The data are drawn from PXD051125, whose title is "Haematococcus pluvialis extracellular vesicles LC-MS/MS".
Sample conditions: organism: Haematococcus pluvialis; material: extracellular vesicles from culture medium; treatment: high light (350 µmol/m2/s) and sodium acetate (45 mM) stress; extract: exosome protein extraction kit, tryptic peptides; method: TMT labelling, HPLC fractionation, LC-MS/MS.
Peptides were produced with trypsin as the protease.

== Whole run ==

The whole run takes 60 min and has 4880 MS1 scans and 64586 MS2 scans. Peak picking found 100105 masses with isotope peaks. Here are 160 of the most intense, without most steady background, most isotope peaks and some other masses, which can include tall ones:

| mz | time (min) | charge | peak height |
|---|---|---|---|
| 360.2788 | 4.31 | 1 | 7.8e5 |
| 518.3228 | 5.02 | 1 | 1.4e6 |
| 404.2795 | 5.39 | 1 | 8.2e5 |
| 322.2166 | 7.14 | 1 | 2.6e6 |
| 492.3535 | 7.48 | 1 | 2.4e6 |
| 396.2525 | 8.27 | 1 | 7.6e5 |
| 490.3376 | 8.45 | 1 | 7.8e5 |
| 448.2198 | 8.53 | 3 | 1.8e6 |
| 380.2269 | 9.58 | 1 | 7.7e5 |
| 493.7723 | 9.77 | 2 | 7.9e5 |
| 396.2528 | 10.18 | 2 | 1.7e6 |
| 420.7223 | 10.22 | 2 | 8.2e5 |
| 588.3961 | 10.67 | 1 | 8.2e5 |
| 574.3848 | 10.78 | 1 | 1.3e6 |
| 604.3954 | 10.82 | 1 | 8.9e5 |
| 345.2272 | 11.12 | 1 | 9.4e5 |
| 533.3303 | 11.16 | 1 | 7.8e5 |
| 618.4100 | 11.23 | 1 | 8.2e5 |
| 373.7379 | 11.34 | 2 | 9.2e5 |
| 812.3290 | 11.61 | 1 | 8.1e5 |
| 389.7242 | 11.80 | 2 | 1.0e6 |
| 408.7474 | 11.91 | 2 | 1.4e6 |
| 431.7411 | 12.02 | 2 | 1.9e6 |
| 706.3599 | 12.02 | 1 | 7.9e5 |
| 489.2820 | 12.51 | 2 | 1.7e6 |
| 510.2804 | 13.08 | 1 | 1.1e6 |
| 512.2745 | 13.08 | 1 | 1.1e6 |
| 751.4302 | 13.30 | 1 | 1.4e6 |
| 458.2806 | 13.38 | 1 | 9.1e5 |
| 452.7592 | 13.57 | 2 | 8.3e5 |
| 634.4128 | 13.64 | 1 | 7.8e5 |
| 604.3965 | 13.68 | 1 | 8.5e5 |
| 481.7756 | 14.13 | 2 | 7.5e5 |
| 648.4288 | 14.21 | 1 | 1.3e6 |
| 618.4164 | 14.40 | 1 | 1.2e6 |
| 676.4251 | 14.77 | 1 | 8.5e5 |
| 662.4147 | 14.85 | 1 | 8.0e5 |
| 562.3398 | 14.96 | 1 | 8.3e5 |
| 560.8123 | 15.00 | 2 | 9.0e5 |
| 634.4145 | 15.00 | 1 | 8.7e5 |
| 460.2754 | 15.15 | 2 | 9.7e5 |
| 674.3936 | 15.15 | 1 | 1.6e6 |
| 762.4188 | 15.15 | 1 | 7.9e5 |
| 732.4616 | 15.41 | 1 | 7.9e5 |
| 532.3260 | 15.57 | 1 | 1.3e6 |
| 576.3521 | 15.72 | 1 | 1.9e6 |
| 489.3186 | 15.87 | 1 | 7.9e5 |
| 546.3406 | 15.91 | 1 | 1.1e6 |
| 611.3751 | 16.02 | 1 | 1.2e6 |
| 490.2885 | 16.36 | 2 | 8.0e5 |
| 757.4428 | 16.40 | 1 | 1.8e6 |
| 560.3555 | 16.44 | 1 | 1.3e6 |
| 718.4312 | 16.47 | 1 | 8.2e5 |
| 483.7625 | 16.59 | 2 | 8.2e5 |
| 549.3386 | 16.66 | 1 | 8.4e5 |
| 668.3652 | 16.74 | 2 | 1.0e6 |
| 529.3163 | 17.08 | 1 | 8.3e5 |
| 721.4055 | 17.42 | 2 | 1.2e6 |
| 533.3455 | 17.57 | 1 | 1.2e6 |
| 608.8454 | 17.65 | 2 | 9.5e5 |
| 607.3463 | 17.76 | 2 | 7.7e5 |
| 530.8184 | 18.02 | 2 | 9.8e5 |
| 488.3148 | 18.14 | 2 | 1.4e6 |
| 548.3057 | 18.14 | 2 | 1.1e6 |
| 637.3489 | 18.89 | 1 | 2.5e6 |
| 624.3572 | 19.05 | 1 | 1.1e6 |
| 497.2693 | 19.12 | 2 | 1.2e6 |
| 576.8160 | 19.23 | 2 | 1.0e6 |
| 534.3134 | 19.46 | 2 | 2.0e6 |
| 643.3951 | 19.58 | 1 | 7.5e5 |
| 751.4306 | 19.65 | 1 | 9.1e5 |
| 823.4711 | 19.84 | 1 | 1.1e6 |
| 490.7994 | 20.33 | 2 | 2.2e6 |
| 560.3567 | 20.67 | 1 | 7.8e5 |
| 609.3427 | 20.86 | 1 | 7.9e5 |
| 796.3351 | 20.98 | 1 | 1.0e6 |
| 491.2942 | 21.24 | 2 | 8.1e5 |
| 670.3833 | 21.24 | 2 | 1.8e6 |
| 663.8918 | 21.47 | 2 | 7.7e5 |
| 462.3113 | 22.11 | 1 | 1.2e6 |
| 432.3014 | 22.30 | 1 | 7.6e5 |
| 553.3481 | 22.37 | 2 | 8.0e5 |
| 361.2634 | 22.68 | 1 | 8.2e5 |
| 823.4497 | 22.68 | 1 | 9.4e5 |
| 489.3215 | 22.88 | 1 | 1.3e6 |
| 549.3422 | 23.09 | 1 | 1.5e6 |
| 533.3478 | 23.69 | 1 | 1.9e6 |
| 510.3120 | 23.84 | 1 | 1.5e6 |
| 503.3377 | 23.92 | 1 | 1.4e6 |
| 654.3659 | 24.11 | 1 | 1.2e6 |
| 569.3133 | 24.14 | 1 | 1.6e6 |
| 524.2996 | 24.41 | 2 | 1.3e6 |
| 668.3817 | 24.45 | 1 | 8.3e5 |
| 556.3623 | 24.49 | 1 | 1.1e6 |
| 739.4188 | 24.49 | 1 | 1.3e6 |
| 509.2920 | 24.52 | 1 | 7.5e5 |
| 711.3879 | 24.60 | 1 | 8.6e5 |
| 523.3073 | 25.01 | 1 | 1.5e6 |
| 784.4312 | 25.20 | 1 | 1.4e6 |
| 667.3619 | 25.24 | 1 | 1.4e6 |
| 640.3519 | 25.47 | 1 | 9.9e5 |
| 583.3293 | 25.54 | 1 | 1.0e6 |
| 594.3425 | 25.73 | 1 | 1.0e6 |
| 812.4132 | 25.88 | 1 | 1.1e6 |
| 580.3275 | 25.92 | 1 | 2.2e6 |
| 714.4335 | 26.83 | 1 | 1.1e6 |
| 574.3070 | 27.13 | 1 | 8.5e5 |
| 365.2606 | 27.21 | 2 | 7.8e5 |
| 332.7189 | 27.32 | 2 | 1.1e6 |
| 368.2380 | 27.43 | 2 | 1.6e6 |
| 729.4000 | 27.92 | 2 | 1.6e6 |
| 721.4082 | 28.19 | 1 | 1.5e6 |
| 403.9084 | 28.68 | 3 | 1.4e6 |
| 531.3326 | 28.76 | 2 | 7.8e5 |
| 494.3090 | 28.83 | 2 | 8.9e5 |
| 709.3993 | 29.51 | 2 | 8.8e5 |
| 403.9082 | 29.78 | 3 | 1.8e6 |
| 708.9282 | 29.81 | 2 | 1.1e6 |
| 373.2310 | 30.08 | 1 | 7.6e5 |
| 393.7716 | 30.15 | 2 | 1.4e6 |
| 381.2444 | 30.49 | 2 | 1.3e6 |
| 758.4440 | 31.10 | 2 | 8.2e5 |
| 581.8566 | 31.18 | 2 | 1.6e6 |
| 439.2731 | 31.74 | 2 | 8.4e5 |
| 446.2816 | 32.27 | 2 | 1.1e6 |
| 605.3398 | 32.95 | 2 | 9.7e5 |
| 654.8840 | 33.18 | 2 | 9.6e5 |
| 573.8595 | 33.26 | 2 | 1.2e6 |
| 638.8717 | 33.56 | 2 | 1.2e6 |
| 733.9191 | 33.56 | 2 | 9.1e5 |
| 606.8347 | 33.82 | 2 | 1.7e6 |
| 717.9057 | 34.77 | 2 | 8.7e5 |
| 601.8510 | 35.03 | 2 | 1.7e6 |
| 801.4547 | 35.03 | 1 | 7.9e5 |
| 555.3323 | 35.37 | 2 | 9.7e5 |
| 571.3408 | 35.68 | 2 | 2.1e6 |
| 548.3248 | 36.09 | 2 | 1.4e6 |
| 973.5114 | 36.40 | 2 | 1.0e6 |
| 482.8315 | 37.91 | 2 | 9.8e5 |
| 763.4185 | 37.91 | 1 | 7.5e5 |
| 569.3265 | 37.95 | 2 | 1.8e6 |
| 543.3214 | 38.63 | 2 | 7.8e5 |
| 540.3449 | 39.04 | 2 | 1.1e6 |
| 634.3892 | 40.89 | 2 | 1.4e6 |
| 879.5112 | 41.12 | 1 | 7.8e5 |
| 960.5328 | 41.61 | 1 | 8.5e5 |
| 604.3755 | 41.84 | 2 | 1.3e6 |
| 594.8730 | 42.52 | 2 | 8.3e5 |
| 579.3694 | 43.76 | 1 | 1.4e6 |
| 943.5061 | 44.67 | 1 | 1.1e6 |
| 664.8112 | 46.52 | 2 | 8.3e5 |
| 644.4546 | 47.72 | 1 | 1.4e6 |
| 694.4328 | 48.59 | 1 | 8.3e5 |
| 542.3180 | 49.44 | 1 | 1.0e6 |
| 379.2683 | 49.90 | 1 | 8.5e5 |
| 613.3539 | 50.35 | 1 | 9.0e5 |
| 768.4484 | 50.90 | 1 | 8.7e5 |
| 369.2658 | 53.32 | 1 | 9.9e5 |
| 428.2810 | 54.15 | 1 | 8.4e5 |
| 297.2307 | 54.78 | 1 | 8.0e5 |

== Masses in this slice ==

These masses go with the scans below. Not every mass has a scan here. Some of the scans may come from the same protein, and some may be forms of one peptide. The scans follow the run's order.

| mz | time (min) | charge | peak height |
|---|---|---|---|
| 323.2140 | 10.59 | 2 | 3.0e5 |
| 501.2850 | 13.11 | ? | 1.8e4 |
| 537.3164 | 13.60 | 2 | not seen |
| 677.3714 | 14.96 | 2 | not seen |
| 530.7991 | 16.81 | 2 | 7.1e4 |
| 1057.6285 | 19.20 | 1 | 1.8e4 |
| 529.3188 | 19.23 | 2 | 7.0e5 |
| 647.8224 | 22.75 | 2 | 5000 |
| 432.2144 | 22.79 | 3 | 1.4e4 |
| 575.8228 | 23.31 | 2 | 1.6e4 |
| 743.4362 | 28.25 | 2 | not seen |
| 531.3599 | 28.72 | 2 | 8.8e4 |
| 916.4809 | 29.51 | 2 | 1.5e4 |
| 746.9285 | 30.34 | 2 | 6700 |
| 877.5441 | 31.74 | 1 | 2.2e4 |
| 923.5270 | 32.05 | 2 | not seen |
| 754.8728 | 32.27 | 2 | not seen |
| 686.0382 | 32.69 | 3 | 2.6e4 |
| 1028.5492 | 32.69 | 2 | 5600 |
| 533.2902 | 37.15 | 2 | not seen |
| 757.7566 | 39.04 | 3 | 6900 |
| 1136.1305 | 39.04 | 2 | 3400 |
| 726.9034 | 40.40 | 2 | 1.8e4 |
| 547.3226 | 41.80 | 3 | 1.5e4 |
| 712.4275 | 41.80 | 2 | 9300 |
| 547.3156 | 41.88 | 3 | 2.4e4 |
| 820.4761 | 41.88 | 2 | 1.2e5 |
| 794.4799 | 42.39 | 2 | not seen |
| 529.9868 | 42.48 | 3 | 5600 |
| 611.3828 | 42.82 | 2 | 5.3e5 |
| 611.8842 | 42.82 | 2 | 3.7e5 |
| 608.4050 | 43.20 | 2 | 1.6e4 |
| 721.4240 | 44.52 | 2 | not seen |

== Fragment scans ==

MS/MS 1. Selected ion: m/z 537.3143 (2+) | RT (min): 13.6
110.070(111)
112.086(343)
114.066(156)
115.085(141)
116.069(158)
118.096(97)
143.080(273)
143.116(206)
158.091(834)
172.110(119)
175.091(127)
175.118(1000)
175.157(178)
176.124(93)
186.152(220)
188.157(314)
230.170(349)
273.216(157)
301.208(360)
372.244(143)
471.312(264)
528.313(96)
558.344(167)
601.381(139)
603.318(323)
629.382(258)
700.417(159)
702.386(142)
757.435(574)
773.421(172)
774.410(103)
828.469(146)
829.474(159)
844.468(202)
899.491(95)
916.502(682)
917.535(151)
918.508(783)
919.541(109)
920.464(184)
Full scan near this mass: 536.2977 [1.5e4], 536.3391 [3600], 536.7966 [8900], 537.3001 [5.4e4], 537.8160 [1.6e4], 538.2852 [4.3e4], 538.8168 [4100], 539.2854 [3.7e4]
Assignment: (+229.16)-AAVSAAGAAR (confidence 0.99)
Fragment ions: [(175.118, "y1"), (603.318, "y7"), (702.386, "y8"), (773.421, "y9"), (301.208, "b1"), (372.244, "b2"), (471.312, "b3"), (558.344, "b4"), (629.382, "b5"), (700.417, "b6"), (757.435, "b7"), (828.469, "b8"), (158.091, "y1-NH3"), (273.216, "a1"), (601.381, "a5"), (528.313, "precursor-H2O++"), (115.085, "int(AA-CO)"), (143.080, "int(AA)"), (112.086, "R-NH3 immonium"), (230.170, "tag ion"), (176.124, "y1 isotope")]

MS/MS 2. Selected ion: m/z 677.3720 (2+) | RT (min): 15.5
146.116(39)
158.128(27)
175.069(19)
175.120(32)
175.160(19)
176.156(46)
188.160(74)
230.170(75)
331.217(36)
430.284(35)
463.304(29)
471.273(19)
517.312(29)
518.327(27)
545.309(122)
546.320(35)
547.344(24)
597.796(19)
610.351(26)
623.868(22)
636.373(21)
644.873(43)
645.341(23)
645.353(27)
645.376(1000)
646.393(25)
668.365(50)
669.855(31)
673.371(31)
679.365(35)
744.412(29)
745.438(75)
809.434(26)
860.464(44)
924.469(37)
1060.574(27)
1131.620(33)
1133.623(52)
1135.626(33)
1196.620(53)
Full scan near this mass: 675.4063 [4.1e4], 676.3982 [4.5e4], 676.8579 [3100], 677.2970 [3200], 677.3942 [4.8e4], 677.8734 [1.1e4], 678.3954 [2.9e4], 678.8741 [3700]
Assignment: (+229.16)-TVDQAM(+15.99)SK(+229.16) (confidence 0.99)
Fragment ions: [(463.304, "y2"), (610.351, "y3"), (809.434, "y5"), (924.469, "y6"), (331.217, "b1"), (430.284, "b2"), (545.309, "b3"), (673.371, "b4"), (744.412, "b5"), (745.438, "y5-CH4SO"), (860.464, "y6-CH4SO"), (517.312, "a3"), (645.376, "a4"), (668.365, "precursor-H2O++"), (230.170, "tag ion")]

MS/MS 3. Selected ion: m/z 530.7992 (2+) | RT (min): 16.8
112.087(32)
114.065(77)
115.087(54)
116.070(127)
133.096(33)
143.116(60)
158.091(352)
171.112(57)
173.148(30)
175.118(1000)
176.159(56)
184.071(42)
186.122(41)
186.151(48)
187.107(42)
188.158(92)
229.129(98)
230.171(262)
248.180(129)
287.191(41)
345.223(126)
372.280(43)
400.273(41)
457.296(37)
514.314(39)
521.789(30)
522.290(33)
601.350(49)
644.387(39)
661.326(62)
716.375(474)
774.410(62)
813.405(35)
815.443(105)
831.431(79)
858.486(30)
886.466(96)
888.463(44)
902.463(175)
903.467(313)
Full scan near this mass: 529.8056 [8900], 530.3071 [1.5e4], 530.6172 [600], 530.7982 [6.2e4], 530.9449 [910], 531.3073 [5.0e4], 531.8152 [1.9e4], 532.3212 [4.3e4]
Assignment: (+229.16)-GIGGSDVAR (confidence 0.99)
Fragment ions: [(175.118, "y1"), (345.223, "y3"), (661.326, "y7"), (774.410, "y8"), (287.191, "b1"), (400.273, "b2"), (457.296, "b3"), (514.314, "b4"), (601.350, "b5"), (716.375, "b6"), (815.443, "b7"), (886.466, "b8"), (158.091, "y1-NH3"), (229.129, "y2-NH3"), (372.280, "a2"), (858.486, "a8"), (521.789, "precursor-H2O++"), (522.290, "precursor-NH3++"), (143.116, "int(IG-CO)"), (171.112, "int(IG)"), (112.087, "R-NH3 immonium"), (230.171, "tag ion")]

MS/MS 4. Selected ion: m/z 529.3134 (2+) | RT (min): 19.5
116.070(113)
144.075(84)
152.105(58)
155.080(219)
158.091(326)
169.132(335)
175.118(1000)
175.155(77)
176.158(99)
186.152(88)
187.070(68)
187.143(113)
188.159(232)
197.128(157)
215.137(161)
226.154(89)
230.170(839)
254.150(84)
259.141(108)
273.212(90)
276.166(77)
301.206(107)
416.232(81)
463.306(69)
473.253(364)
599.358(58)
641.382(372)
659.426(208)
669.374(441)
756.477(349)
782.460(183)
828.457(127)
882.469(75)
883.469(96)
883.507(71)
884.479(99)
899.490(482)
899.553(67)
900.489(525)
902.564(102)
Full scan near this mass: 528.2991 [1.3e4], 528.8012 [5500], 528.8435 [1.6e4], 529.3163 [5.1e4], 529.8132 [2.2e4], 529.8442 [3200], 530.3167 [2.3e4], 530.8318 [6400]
Assignment: (+229.16)-GEGPVLTR (confidence 0.99)
Fragment ions: [(175.118, "y1"), (276.166, "y2"), (416.232, "b2"), (473.253, "b3"), (669.374, "b5"), (782.460, "b6"), (883.507, "b7"), (158.091, "y1-NH3"), (259.141, "y2-NH3"), (641.382, "a5"), (254.150, "int(GPV)"), (230.170, "tag ion")]

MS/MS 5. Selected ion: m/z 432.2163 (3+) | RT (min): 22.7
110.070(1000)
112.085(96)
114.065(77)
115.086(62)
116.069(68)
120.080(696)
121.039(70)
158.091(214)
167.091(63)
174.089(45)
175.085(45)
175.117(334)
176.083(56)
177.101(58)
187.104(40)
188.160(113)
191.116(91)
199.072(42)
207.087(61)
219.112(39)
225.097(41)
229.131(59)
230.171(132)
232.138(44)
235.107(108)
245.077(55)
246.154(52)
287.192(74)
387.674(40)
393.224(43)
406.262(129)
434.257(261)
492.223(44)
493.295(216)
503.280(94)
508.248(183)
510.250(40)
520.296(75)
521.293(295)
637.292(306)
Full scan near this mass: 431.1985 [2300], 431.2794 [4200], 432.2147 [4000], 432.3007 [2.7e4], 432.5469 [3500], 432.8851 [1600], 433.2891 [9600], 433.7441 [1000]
Assignment: (+229.16)-GFSHEDFAR (confidence 0.99)
Fragment ions: [(175.117, "y1"), (246.154, "y2"), (393.224, "y3"), (508.248, "y4"), (637.292, "y5"), (387.674, "y6++"), (287.192, "b1"), (434.257, "b2"), (521.293, "b3"), (158.091, "y1-NH3"), (229.131, "y2-NH3"), (503.280, "b3-H2O"), (406.262, "a2"), (493.295, "a3"), (191.116, "int(FA-CO)"), (207.087, "int(SH-H2O)"), (219.112, "int(FA)"), (225.097, "int(SH)"), (235.107, "int(FS)"), (245.077, "int(ED)"), (110.070, "H immonium"), (112.085, "R-NH3 immonium"), (120.080, "F immonium"), (230.171, "tag ion")]

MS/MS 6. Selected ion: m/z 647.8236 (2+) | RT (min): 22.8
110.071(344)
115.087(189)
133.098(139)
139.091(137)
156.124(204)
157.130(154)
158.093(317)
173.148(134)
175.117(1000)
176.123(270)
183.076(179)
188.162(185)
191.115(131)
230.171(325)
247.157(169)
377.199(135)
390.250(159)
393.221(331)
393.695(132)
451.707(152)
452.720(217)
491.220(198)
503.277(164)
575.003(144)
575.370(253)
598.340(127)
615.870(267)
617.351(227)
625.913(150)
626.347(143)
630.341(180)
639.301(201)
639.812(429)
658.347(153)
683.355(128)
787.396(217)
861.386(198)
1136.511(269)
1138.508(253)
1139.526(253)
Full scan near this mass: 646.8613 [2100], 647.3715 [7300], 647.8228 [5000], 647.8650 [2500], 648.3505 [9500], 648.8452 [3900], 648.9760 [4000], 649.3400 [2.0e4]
Assignment: (+229.16)-GFSHEDFAR (confidence 0.98)
Fragment ions: [(175.117, "y1"), (393.221, "y3"), (861.386, "y7"), (658.347, "b4"), (787.396, "b5"), (451.707, "b6++"), (158.093, "y1-NH3"), (491.220, "y4-NH3"), (503.277, "b3-H2O"), (639.301, "precursor-NH3++"), (110.071, "H immonium"), (230.171, "tag ion")]

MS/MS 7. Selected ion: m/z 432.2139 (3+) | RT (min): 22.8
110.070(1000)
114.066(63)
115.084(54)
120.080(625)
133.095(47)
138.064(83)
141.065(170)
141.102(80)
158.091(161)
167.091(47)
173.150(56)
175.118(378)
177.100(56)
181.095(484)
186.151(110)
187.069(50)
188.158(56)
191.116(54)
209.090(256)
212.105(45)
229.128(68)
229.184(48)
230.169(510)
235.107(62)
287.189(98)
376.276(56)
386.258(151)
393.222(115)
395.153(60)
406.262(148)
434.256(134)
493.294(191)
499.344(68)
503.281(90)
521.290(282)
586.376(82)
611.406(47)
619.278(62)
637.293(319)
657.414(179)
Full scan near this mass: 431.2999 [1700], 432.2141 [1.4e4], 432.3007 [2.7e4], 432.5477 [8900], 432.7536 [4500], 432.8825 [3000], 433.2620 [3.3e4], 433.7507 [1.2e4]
The same precursor as scan 5 and at about the same time. Shared peaks include that scan's b1, b2, b3, y1, y3 and y5.
Assignment: (+229.16)-GFSHEDFAR (confidence 0.98)
Fragment ions: [(175.118, "y1"), (393.222, "y3"), (637.293, "y5"), (287.189, "b1"), (434.256, "b2"), (521.290, "b3"), (158.091, "y1-NH3"), (229.128, "y2-NH3"), (619.278, "y5-H2O"), (503.281, "b3-H2O"), (406.262, "a2"), (493.294, "a3"), (235.107, "int(FS)"), (110.070, "H immonium"), (120.080, "F immonium"), (230.169, "tag ion")]

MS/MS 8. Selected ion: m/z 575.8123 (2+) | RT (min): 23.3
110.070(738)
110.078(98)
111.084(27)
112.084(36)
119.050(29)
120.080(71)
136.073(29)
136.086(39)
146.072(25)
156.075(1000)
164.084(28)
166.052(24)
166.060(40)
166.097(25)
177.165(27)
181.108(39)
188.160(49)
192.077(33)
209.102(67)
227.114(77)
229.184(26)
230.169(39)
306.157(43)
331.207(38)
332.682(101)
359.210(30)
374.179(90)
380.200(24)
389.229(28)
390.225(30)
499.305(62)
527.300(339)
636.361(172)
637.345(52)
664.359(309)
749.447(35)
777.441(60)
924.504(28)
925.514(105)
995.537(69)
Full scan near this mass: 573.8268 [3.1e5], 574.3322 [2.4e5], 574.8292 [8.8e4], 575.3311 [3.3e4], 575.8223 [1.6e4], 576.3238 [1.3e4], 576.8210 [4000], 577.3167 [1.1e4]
Assignment: (+229.16)-EPAHIFAH (confidence 0.98)
Fragment ions: [(156.075, "y1"), (227.114, "y2"), (374.179, "y3"), (359.210, "b1"), (527.300, "b3"), (664.359, "b4"), (332.682, "b4++"), (777.441, "b5"), (389.229, "b5++"), (924.504, "b6"), (995.537, "b7"), (209.102, "y2-H2O"), (499.305, "a3"), (636.361, "a4"), (749.447, "a5"), (637.345, "int(PAHIFA)"), (110.070, "H immonium"), (120.080, "F immonium"), (230.169, "tag ion")]

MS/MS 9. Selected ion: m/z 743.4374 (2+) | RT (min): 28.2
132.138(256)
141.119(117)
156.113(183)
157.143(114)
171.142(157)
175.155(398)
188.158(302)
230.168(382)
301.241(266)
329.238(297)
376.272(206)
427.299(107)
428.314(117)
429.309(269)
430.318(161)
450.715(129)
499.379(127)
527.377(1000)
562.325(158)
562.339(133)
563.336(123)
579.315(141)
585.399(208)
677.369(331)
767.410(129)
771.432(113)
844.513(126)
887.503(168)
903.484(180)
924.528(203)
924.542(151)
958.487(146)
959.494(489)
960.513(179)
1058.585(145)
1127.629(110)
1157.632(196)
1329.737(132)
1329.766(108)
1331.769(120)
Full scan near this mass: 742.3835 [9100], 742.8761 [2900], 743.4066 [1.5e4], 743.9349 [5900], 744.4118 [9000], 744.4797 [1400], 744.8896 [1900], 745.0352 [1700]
Assignment: (+229.16)-VVVGPQDADK(+229.16) (confidence 0.98)
Fragment ions: [(376.272, "y1"), (562.339, "y3"), (677.369, "y4"), (959.494, "y7"), (1058.585, "y8"), (1157.632, "y9"), (579.315, "y9++"), (329.238, "b1"), (428.314, "b2"), (527.377, "b3"), (924.542, "b7"), (301.241, "a1"), (499.379, "a3"), (230.168, "tag ion")]

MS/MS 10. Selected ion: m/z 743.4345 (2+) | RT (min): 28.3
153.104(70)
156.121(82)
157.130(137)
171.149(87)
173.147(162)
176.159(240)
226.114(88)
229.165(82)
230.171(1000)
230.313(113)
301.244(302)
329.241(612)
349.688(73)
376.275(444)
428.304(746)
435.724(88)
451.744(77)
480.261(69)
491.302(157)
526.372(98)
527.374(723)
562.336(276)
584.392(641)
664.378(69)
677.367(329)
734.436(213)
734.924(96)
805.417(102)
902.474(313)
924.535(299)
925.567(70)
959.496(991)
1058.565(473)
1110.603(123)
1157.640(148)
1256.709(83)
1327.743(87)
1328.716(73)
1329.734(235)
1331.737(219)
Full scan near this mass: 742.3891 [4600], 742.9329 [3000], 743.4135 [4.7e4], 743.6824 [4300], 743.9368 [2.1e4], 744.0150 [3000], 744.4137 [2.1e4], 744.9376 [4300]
Same precursor as scan 9 and at about the same time. The peaks in common include that scan's b3, b7, y1, y3, y4, y7, y8 and y9.
Assignment: (+229.16)-VVVGPQDADK(+229.16) (confidence 0.99)
Fragment ions: [(376.275, "y1"), (491.302, "y2"), (562.336, "y3"), (677.367, "y4"), (805.417, "y5"), (902.474, "y6"), (451.744, "y6++"), (959.496, "y7"), (480.261, "y7++"), (1058.565, "y8"), (1157.640, "y9"), (329.241, "b1"), (428.304, "b2"), (527.374, "b3"), (584.392, "b4"), (924.535, "b7"), (1110.603, "b9"), (301.244, "a1"), (734.436, "precursor-H2O++"), (734.924, "precursor-NH3++"), (230.171, "tag ion")]

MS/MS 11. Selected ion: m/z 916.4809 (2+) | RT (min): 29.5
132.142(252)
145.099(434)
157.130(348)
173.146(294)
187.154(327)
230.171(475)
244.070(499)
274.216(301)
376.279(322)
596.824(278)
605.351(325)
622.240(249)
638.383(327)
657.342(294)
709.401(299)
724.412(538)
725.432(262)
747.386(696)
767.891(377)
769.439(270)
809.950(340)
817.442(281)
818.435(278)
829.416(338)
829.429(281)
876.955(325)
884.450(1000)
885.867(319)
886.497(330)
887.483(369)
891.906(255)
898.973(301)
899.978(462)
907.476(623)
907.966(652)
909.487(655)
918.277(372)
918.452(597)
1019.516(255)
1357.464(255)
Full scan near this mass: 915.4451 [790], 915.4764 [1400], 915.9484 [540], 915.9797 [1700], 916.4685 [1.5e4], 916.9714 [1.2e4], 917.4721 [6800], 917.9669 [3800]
Assignment: (+229.16)-TSTNNPTYSFNK(+229.16) (confidence 0.90)
Fragment ions: [(376.279, "y1"), (724.412, "y4"), (887.483, "y5"), (657.342, "y9++"), (747.386, "b5"), (907.476, "precursor-H2O++"), (907.966, "precursor-NH3++"), (230.171, "tag ion")]

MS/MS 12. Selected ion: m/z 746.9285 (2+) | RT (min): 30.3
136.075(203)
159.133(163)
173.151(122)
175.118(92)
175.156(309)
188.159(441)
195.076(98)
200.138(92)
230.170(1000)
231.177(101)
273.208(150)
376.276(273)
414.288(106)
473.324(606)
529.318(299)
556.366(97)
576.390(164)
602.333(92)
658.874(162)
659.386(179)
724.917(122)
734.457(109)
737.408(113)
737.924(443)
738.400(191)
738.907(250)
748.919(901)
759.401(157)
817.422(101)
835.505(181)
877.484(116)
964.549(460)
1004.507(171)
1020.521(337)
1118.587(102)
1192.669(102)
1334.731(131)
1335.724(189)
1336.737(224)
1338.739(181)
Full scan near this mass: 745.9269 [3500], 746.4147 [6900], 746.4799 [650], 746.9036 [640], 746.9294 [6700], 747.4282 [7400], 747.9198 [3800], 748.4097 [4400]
Assignment: (+229.16)-ALDETSASLK(+229.16) (confidence 0.99)
Fragment ions: [(376.276, "y1"), (576.390, "y3"), (734.457, "y5"), (835.505, "y6"), (964.549, "y7"), (1192.669, "y9"), (414.288, "b2"), (529.318, "b3"), (759.401, "b5"), (1004.507, "b8"), (273.208, "a1"), (737.924, "precursor-H2O++"), (230.170, "tag ion")]

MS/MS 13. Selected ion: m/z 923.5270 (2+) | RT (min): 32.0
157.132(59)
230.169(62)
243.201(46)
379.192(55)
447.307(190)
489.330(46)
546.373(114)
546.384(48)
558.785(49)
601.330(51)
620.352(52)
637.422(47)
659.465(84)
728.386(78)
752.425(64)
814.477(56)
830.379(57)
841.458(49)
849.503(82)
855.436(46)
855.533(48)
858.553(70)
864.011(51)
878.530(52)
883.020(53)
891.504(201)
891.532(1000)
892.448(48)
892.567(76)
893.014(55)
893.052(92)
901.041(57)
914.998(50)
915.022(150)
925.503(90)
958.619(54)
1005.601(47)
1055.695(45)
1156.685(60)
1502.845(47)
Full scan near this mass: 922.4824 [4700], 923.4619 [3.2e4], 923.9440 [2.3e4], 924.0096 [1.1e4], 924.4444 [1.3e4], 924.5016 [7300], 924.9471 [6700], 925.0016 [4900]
Assignment: (+229.16)-NQQQIM(+15.99)QAIVAK(+229.16) (confidence 0.99)
Fragment ions: [(447.307, "y2"), (546.384, "y3"), (659.465, "y4"), (858.553, "y6"), (1005.601, "y7"), (1502.845, "y11"), (728.386, "b4"), (841.458, "b5"), (891.532, "precursor-CH4SO++"), (915.022, "precursor-NH3++"), (230.169, "tag ion")]

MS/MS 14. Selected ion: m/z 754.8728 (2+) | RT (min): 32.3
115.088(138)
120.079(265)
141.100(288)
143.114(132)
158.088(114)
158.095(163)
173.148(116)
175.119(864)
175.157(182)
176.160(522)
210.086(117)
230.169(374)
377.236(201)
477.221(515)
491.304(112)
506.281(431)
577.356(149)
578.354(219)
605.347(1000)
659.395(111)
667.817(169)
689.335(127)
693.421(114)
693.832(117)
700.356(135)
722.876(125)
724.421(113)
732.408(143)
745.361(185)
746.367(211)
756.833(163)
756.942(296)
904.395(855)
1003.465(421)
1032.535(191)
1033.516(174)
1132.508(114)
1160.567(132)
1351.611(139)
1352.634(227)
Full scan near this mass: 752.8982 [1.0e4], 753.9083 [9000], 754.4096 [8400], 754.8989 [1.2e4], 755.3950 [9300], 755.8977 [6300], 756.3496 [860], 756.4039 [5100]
Assignment: (+229.16)-FEVPASGDGNMR (confidence 0.90)
Fragment ions: [(175.119, "y1"), (477.221, "y4"), (904.395, "y9"), (1003.465, "y10"), (1132.508, "y11"), (377.236, "b1"), (506.281, "b2"), (605.347, "b3"), (158.095, "y1-NH3"), (577.356, "a3"), (746.367, "precursor-NH3++"), (120.079, "F immonium"), (230.169, "tag ion")]

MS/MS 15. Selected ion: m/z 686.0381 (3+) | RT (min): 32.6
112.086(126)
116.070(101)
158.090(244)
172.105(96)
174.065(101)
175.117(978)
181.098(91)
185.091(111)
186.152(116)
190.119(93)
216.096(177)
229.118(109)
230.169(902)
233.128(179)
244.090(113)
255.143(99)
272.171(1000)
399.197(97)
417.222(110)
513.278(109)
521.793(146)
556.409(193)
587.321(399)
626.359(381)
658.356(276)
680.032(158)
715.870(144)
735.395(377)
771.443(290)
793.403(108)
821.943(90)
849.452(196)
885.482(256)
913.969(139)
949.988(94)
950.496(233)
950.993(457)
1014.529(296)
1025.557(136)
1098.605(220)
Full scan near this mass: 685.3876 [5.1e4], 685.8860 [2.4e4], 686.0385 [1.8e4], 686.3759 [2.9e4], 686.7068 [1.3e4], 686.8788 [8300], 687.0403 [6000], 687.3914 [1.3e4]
Assignment: (+229.16)-EIDAINEPYRPIPSGR (confidence 0.99)
Fragment ions: [(175.117, "y1"), (626.359, "y6"), (521.793, "y9++"), (735.395, "y13++"), (849.452, "y15++"), (587.321, "b3"), (658.356, "b4"), (771.443, "b5"), (885.482, "b6"), (1014.529, "b7"), (715.870, "b10++"), (158.090, "y1-NH3"), (399.197, "y4-NH3"), (1025.557, "y9-NH3"), (513.278, "y9-NH3++"), (680.032, "precursor-H2O+++"), (185.091, "int(PS)"), (216.096, "int(NE-CO)"), (229.118, "int(ID)"), (244.090, "int(NE)"), (417.222, "int(PYR)"), (112.086, "R-NH3 immonium"), (230.169, "tag ion")]

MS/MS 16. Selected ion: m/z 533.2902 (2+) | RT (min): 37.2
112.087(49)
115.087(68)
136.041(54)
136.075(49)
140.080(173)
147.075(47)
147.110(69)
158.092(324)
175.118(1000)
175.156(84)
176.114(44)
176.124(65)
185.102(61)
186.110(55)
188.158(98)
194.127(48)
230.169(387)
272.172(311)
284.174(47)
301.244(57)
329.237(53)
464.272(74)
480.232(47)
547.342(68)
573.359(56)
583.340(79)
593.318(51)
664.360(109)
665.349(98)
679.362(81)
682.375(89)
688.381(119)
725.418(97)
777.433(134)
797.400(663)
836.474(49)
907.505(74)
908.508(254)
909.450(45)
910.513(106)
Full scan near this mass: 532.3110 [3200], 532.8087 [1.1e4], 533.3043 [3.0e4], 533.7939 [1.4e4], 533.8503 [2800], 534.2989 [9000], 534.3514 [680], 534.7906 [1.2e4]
Assignment: no confident match

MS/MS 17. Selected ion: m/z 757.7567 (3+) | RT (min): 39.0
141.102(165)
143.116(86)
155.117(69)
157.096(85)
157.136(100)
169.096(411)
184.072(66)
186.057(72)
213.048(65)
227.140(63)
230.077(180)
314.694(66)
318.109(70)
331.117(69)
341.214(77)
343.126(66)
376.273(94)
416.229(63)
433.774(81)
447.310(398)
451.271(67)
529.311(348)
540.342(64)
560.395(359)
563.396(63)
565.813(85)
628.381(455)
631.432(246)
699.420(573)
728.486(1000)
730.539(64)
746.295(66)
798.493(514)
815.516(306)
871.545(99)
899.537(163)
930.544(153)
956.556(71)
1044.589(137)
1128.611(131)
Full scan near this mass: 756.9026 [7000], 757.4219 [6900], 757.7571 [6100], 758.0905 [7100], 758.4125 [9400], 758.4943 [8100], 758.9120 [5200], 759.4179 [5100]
Assignment: (+229.16)-GEIVAVTGDGVNDSPALAK(+229.16) (confidence 0.99)
Fragment ions: [(376.273, "y1"), (447.310, "y2"), (560.395, "y3"), (631.432, "y4"), (728.486, "y5"), (815.516, "y6"), (930.544, "y7"), (1044.589, "y8"), (416.229, "b2"), (529.311, "b3"), (628.381, "b4"), (699.420, "b5"), (798.493, "b6"), (899.537, "b7"), (956.556, "b8"), (1128.611, "b10"), (871.545, "a7"), (141.102, "int(PA-CO)"), (157.096, "int(GV)"), (169.096, "int(PA)"), (230.077, "int(ND)")]

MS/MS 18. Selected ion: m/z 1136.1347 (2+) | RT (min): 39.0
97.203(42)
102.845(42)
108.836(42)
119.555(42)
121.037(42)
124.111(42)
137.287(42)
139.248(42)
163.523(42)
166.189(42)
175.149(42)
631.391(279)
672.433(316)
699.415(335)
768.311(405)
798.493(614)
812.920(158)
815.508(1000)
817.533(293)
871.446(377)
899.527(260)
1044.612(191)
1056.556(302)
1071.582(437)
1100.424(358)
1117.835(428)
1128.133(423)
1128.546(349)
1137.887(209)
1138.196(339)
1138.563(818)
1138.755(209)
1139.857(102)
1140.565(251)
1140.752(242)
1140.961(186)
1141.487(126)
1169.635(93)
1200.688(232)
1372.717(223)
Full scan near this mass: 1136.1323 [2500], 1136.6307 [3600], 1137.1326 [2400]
The same neutral mass as scan 17, in a different charge state and at about the same time. The peaks in common include that scan's b5, b6, b7 and y6.
Assignment: (+229.16)-GEIVAVTGDGVNDSPALAK(+229.16) (confidence 0.90)
Fragment ions: [(815.508, "y6"), (1200.688, "y10"), (1372.717, "y12"), (699.415, "b5"), (798.493, "b6"), (899.527, "b7"), (1071.582, "b9")]

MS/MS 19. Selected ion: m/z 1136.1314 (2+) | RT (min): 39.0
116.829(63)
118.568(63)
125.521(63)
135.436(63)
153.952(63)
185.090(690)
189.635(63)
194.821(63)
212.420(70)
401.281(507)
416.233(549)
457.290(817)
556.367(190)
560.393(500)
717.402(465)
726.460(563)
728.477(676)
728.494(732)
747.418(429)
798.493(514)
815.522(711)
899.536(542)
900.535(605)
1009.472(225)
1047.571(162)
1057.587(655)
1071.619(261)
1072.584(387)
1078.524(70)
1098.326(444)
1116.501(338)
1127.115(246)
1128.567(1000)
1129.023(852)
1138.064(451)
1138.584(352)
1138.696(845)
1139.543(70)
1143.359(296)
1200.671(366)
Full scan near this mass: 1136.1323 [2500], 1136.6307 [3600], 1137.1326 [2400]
The same neutral mass as scan 17, in a different charge state and at about the same time. The peaks in common include that scan's b2, b6, b7, y3, y5 and y6.
Assignment: (+229.16)-GEIVAVTGDGVNDSPALAK(+229.16) (confidence 0.90)
Fragment ions: [(560.393, "y3"), (728.494, "y5"), (815.522, "y6"), (1200.671, "y10"), (416.233, "b2"), (798.493, "b6"), (899.536, "b7"), (1127.115, "precursor-H2O++"), (900.535, "b7 isotope")]

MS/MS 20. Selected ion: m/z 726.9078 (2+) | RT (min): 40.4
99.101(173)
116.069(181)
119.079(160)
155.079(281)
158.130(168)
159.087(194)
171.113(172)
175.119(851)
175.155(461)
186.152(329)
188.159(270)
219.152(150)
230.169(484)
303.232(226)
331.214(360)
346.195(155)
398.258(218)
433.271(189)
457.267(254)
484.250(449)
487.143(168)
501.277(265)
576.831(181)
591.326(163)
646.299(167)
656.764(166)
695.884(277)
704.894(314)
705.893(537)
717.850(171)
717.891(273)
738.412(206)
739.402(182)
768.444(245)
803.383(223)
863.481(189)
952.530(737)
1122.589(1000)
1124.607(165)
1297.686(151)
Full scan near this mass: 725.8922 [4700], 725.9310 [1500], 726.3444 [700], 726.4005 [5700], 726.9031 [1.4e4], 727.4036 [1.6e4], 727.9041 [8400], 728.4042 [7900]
Assignment: (+229.16)-TPYFTIPTQR (confidence 0.60)
Fragment ions: [(175.119, "y1"), (501.277, "y4"), (1122.589, "y9"), (331.214, "b1"), (591.326, "b3"), (738.412, "b4"), (952.530, "b6"), (484.250, "y4-NH3"), (717.891, "precursor-H2O++"), (230.169, "tag ion")]

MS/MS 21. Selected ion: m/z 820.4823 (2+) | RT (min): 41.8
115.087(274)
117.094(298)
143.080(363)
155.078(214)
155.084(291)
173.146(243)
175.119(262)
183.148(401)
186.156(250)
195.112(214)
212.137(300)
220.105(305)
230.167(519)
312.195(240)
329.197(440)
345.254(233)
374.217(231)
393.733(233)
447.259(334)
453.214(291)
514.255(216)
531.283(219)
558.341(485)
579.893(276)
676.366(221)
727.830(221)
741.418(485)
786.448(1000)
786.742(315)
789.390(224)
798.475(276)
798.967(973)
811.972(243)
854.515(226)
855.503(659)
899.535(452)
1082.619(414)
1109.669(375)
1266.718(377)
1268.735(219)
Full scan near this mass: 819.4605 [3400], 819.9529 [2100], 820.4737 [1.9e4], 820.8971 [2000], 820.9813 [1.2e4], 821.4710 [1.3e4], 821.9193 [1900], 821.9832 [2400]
Assignment: (+229.16)-GSAIVELPITTGPR (confidence 0.99)
Fragment ions: [(175.119, "y1"), (329.197, "y3"), (531.283, "y5"), (741.418, "y7"), (854.515, "y8"), (1082.619, "y10"), (1266.718, "y12"), (374.217, "b2"), (558.341, "b4"), (786.448, "b6"), (899.535, "b7"), (1109.669, "b9"), (514.255, "y5-NH3"), (811.972, "precursor-NH3++"), (230.167, "tag ion")]

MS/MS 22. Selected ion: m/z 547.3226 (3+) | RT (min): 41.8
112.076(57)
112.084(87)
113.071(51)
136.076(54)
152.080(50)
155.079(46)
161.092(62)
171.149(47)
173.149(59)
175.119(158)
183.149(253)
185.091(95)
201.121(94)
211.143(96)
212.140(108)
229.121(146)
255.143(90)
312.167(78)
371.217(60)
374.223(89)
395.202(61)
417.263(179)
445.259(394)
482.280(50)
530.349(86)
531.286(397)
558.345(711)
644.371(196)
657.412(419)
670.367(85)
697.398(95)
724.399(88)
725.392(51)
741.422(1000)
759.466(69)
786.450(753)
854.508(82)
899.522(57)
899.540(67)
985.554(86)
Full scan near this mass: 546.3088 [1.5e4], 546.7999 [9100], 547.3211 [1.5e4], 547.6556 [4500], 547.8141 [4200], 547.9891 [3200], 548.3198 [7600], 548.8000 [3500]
The same neutral mass as scan 21, in a different charge state and at about the same time. Recurring here: that scan's b2, b4, b6, b7, y1, y5, y7 and y8.
Assignment: (+229.16)-GSAIVELPITTGPR (confidence 0.99)
Fragment ions: [(175.119, "y1"), (531.286, "y5"), (644.371, "y6"), (741.422, "y7"), (371.217, "y7++"), (854.508, "y8"), (374.223, "b2"), (445.259, "b3"), (558.345, "b4"), (657.412, "b5"), (786.450, "b6"), (899.540, "b7"), (255.143, "y2-NH3"), (312.167, "y3-NH3"), (724.399, "y7-NH3"), (417.263, "a3"), (530.349, "a4"), (183.149, "int(LP-CO)"), (211.143, "int(LP)")]

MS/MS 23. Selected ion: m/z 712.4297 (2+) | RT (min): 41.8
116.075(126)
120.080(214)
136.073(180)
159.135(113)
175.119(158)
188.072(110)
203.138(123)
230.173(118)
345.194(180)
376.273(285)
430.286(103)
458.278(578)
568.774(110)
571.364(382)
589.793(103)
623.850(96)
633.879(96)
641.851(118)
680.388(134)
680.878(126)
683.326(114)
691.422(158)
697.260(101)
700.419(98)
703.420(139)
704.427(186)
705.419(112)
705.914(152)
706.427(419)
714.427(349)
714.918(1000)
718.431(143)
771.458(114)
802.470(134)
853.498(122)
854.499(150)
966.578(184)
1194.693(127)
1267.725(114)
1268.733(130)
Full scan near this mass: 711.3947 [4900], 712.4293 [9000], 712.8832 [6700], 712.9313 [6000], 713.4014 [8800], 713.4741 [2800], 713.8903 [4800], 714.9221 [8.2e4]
Assignment: (+229.16)-DILFTTGAK(+229.16) (confidence 0.99)
Fragment ions: [(376.273, "y1"), (706.427, "y5"), (853.498, "y6"), (966.578, "y7"), (345.194, "b1"), (458.278, "b2"), (571.364, "b3"), (718.431, "b4"), (700.419, "b4-H2O"), (430.286, "a2"), (703.420, "precursor-H2O++"), (120.080, "F immonium")]

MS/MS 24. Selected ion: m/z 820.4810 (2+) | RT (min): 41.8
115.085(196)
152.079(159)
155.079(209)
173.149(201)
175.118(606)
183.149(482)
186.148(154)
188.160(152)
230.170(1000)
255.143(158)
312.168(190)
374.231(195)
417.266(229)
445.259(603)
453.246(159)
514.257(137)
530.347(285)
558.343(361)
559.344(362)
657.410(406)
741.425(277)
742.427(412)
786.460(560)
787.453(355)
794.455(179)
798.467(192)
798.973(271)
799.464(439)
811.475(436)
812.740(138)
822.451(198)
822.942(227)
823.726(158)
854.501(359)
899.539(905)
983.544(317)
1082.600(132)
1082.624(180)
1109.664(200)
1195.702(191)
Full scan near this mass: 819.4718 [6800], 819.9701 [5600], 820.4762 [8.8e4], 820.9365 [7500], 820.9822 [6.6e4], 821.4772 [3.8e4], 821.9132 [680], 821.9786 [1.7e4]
Same neutral mass as scan 22, at another charge and at about the same time. Shared peaks include scan 22's b3, b4, b5, b6, b7, y1, y7 and y8.
Assignment: (+229.16)-GSAIVELPITTGPR (confidence 0.99)
Fragment ions: [(175.118, "y1"), (741.425, "y7"), (854.501, "y8"), (983.544, "y9"), (1082.624, "y10"), (1195.702, "y11"), (374.231, "b2"), (445.259, "b3"), (558.343, "b4"), (657.410, "b5"), (786.460, "b6"), (899.539, "b7"), (1109.664, "b9"), (255.143, "y2-NH3"), (312.168, "y3-NH3"), (514.257, "y5-NH3"), (417.266, "a3"), (530.347, "a4"), (811.475, "precursor-H2O++"), (230.170, "tag ion")]

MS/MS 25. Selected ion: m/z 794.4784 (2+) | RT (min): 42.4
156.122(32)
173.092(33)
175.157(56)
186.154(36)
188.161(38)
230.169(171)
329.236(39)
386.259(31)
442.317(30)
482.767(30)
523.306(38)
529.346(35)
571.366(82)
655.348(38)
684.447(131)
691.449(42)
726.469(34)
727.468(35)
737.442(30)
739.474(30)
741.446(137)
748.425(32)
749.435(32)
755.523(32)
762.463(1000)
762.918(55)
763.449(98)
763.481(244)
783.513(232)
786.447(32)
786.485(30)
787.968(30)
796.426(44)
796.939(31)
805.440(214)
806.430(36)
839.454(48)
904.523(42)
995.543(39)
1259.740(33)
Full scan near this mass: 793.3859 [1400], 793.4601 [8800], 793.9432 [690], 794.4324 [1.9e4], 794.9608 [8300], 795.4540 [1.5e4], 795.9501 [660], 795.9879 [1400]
Assignment: (+229.16)-VLELVPGQM(+15.99)K(+229.16) (confidence 0.99)
Fragment ions: [(523.306, "y2"), (805.440, "y5"), (904.523, "y6"), (1259.740, "y9"), (329.236, "b1"), (442.317, "b2"), (571.366, "b3"), (684.447, "b4"), (783.513, "b5"), (741.446, "y5-CH4SO"), (755.523, "a5"), (230.169, "tag ion")]

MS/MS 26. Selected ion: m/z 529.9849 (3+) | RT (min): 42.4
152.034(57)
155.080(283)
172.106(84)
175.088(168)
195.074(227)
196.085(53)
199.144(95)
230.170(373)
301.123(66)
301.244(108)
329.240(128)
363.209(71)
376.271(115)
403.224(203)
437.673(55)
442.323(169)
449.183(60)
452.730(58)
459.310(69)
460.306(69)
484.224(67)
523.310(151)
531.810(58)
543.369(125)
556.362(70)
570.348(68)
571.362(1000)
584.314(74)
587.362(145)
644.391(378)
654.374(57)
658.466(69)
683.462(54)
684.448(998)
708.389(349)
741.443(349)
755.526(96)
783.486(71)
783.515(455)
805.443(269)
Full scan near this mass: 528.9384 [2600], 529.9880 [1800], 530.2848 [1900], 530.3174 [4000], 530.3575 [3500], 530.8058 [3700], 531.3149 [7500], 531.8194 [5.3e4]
The same neutral mass as scan 25, in a different charge state and at about the same time. The peaks in common include scan 25's b1, b2, b3, b4, b5, y2 and y5.
Assignment: (+229.16)-VLELVPGQM(+15.99)K(+229.16) (confidence 0.99)
Fragment ions: [(376.271, "y1"), (523.310, "y2"), (708.389, "y4"), (805.443, "y5"), (403.224, "y5++"), (329.240, "b1"), (442.323, "b2"), (571.362, "b3"), (684.448, "b4"), (783.515, "b5"), (459.310, "y2-CH4SO"), (644.391, "y4-CH4SO"), (741.443, "y5-CH4SO"), (301.244, "a1"), (543.369, "a3"), (155.080, "int(PG)"), (230.170, "tag ion")]

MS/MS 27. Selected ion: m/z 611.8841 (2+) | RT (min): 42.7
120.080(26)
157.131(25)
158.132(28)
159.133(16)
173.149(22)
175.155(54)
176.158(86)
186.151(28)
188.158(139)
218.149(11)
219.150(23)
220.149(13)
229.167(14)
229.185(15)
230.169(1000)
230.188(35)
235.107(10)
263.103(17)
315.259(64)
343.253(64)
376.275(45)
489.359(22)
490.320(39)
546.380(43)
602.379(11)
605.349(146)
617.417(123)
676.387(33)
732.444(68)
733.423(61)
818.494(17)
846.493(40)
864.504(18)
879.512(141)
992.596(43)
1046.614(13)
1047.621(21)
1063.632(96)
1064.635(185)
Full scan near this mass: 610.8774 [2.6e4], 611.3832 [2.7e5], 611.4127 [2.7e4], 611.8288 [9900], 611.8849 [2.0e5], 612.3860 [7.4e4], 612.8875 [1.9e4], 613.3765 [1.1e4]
Assignment: (+229.16)-IFDAGLK(+229.16) via the M+1 peak (confidence 0.99)
Fragment ions: [(376.275, "y1"), (489.359, "y2"), (546.380, "y3"), (617.417, "y4"), (732.444, "y5"), (879.512, "y6"), (343.253, "b1"), (490.320, "b2"), (605.349, "b3"), (676.387, "b4"), (846.493, "b6"), (315.259, "a1"), (818.494, "a6"), (602.379, "precursor-H2O++"), (120.080, "F immonium"), (230.169, "tag ion")]

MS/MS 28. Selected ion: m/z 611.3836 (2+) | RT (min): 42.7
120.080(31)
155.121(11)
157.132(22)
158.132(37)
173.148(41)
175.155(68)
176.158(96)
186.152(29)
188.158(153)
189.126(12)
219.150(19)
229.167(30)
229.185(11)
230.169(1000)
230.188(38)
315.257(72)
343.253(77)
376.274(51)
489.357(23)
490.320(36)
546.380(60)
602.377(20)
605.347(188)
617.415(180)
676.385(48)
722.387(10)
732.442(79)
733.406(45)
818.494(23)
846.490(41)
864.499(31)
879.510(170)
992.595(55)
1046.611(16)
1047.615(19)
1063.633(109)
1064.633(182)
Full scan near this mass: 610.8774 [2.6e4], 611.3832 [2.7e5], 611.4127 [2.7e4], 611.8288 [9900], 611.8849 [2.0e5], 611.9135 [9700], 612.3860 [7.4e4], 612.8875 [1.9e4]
Assignment: (+229.16)-IFDAGLK(+229.16) (confidence 0.99)
Fragment ions: [(376.274, "y1"), (489.357, "y2"), (546.380, "y3"), (617.415, "y4"), (732.442, "y5"), (879.510, "y6"), (343.253, "b1"), (490.320, "b2"), (605.347, "b3"), (676.385, "b4"), (733.406, "b5"), (846.490, "b6"), (315.257, "a1"), (818.494, "a6"), (602.377, "precursor-H2O++"), (120.080, "F immonium"), (230.169, "tag ion")]

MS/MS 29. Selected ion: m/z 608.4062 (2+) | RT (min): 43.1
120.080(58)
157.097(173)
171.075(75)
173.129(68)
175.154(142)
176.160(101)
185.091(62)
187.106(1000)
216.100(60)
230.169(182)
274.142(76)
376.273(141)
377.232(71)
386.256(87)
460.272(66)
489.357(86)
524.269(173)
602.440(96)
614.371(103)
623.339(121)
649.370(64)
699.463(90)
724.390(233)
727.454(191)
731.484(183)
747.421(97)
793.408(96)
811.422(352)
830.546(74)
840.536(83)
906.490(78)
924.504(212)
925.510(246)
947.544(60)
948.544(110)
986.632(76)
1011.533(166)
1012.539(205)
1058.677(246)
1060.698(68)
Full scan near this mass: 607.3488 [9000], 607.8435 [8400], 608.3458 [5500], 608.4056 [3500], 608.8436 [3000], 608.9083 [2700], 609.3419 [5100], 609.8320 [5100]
Assignment: (+229.16)-GVVELLK(+229.16) (confidence 0.99)
Fragment ions: [(376.273, "y1"), (489.357, "y2"), (602.440, "y3"), (731.484, "y4"), (830.546, "y5"), (386.256, "b2"), (614.371, "b4"), (727.454, "b5"), (840.536, "b6"), (230.169, "tag ion")]

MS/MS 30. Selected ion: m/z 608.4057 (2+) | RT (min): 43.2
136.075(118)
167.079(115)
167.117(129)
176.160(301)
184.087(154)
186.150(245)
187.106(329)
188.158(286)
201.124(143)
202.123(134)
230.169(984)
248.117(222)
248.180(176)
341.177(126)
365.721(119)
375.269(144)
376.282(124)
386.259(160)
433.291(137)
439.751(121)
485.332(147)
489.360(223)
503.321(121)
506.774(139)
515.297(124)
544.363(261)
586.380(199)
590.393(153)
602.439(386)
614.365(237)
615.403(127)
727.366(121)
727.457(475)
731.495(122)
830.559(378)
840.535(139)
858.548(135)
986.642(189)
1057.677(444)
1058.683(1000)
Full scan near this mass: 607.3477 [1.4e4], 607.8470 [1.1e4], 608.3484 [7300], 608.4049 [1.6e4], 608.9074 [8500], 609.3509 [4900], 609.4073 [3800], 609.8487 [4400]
The same precursor as scan 29 and at about the same time. Recurring here: scan 29's b4, b5, b6, y1, y2, y3, y4 and y5.
Assignment: (+229.16)-GVVELLK(+229.16) (confidence 0.95)
Fragment ions: [(376.282, "y1"), (489.360, "y2"), (602.439, "y3"), (731.495, "y4"), (830.559, "y5"), (386.259, "b2"), (485.332, "b3"), (614.365, "b4"), (727.457, "b5"), (840.535, "b6"), (586.380, "a4"), (230.169, "tag ion")]

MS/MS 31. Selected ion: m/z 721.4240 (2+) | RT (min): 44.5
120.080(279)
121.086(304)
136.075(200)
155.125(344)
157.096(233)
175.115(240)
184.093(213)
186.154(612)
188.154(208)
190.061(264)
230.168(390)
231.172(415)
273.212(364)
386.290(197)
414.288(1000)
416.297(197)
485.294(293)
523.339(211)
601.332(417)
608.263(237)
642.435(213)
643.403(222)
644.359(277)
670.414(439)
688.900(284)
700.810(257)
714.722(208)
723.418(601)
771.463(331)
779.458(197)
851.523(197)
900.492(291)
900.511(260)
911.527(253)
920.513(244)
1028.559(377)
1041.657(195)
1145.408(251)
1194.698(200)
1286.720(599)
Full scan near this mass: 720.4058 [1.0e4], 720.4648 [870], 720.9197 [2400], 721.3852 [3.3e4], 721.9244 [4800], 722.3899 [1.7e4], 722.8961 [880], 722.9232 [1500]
Assignment: (+229.16)-ALQETFFK(+229.16) (confidence 0.98)
Fragment ions: [(523.339, "y2"), (670.414, "y3"), (771.463, "y4"), (900.511, "y5"), (1028.559, "y6"), (414.288, "b2"), (273.212, "a1"), (386.290, "a2"), (120.080, "F immonium")]

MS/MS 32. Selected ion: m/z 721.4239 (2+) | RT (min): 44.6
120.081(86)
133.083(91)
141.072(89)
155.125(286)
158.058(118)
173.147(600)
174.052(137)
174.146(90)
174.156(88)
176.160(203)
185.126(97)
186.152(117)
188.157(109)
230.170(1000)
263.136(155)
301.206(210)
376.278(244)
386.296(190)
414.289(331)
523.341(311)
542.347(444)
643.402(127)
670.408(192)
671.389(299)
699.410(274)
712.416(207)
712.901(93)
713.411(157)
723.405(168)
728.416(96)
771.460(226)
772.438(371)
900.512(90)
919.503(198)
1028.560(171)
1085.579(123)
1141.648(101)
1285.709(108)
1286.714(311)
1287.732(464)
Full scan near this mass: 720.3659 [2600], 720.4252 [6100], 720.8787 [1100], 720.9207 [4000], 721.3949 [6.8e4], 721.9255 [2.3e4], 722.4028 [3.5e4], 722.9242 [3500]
Same precursor as scan 31 and at about the same time. The peaks in common include that scan's b2, y2, y3, y4, y5 and y6.
Assignment: (+229.16)-ALQETFFK(+229.16) (confidence 0.99)
Fragment ions: [(376.278, "y1"), (523.341, "y2"), (670.408, "y3"), (771.460, "y4"), (900.512, "y5"), (1028.560, "y6"), (1141.648, "y7"), (301.206, "b1"), (414.289, "b2"), (542.347, "b3"), (671.389, "b4"), (772.438, "b5"), (919.503, "b6"), (386.296, "a2"), (712.416, "precursor-H2O++"), (712.901, "precursor-NH3++"), (120.081, "F immonium"), (230.170, "tag ion")]

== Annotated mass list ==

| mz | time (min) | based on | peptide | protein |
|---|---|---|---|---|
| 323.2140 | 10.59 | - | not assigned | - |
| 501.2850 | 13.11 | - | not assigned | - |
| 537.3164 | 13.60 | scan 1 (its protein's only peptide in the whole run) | (+229.16)-AAVSAAGAAR | Uncharacterized protein (A0A699Z8S8) (rests on one peptide) |
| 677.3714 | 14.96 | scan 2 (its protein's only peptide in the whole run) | (+229.16)-TVDQAM(+15.99)SK(+229.16) | CBS domain-containing protein (A0A699Y8J0) (rests on one peptide) |
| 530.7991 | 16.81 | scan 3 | (+229.16)-GIGGSDVAR | Cation_ATPase_N domain-containing protein (A0A6A0A943) |
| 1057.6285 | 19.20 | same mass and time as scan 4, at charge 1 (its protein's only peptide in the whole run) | (+229.16)-GEGPVLTR | Uncharacterized protein (A0A699YKE6) (rests on one peptide) |
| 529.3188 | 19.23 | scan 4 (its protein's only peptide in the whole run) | (+229.16)-GEGPVLTR | Uncharacterized protein (A0A699YKE6) (rests on one peptide) |
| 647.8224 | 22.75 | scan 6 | (+229.16)-GFSHEDFAR | Ribosome assembly factor mrt4 (A0A699ZUX9) |
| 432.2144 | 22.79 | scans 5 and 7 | (+229.16)-GFSHEDFAR | Ribosome assembly factor mrt4 (A0A699ZUX9) |
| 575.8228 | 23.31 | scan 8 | (+229.16)-EPAHIFAH | Ribosomal protein L10 (A0A699Z8G8) |
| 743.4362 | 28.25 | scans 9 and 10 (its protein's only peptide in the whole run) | (+229.16)-VVVGPQDADK(+229.16) | Uncharacterized protein (A0A699ZC89) (rests on one peptide) |
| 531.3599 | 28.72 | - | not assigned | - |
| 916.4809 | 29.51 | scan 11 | (+229.16)-TSTNNPTYSFNK(+229.16) | nad2 |
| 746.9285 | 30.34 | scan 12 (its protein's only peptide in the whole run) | (+229.16)-ALDETSASLK(+229.16) | tRNA (guanine(9)-N(1))-methyltransferase (A0A699YNH6) (rests on one peptide) |
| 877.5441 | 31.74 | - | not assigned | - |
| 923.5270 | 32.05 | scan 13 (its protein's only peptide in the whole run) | (+229.16)-NQQQIM(+15.99)QAIVAK(+229.16) | W2 domain-containing protein (A0A699ZRL0) (rests on one peptide) |
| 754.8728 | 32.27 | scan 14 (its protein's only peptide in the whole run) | (+229.16)-FEVPASGDGNMR | glutamate--tRNA ligase (A0A699Y9Q9) (rests on one peptide) |
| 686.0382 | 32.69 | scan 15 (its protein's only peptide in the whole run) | (+229.16)-EIDAINEPYRPIPSGR | Uncharacterized protein (A0A6A0ADT8) (rests on one peptide) |
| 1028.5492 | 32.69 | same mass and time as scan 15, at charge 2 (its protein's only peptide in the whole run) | (+229.16)-EIDAINEPYRPIPSGR | Uncharacterized protein (A0A6A0ADT8) (rests on one peptide) |
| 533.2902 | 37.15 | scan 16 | not assigned | - |
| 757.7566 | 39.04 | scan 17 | (+229.16)-GEIVAVTGDGVNDSPALAK(+229.16) | Cation_ATPase_N domain-containing protein (A0A6A0A943) |
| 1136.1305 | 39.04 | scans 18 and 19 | (+229.16)-GEIVAVTGDGVNDSPALAK(+229.16) | Cation_ATPase_N domain-containing protein (A0A6A0A943) |
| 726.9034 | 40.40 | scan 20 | (+229.16)-TPYFTIPTQR (uncertain) | nad2, if the peptide is right |
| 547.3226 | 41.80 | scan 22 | (+229.16)-GSAIVELPITTGPR | Photosystem I reaction center subunit VI, chloroplastic (A0A699ZCR1) |
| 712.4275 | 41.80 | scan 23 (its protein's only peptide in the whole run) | (+229.16)-DILFTTGAK(+229.16) | Protein kinase domain-containing protein (A0A6A0A9P5) (rests on one peptide) |
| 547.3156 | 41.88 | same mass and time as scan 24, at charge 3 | (+229.16)-GSAIVELPITTGPR | Photosystem I reaction center subunit VI, chloroplastic (A0A699ZCR1) |
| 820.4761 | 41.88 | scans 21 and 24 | (+229.16)-GSAIVELPITTGPR | Photosystem I reaction center subunit VI, chloroplastic (A0A699ZCR1) |
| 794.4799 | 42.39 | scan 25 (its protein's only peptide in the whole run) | (+229.16)-VLELVPGQM(+15.99)K(+229.16) | S1 motif domain-containing protein (A0A6A0AIC0) (rests on one peptide) |
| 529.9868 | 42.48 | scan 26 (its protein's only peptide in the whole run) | (+229.16)-VLELVPGQM(+15.99)K(+229.16) | S1 motif domain-containing protein (A0A6A0AIC0) (rests on one peptide) |
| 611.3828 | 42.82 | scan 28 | (+229.16)-IFDAGLK(+229.16) | Ribosomal protein L10 (A0A699Z8G8) |
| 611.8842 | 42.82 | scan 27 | (+229.16)-IFDAGLK(+229.16) via the M+1 peak | Ribosomal protein L10 (A0A699Z8G8) |
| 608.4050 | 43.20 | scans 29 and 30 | (+229.16)-GVVELLK(+229.16) | Ribosome assembly factor mrt4 (A0A699ZUX9) |
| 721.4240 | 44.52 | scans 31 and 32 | (+229.16)-ALQETFFK(+229.16) | Photosystem I reaction center subunit VI, chloroplastic (A0A699ZCR1) |

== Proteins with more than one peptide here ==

- Scans 3, 17, 18 and 19: 2 peptides of Cation_ATPase_N domain-containing protein (HaLaN_27882, A0A6A0A943, Haematococcus lacustris). These scans cover residues 83-101 and 109-117 of its 187 residues.
- Scans 5, 6, 7, 29 and 30: 2 peptides of Ribosome assembly factor mrt4 (HaLaN_21028, A0A699ZUX9, Haematococcus lacustris). These scans cover residues 63-71 and 98-104 of its 149 residues.
- Scans 8, 27 and 28: 2 peptides of Ribosomal protein L10 (HaLaN_07400, A0A699Z8G8, Haematococcus lacustris). These scans cover residues 143-149 and 320-327 of its 341 residues.
- Scans 21, 22, 24, 31 and 32: 2 peptides of Photosystem I reaction center subunit VI, chloroplastic (HaLaN_16930, A0A699ZCR1, Haematococcus lacustris). These scans cover residues 66-73 and 104-117 of its 133 residues.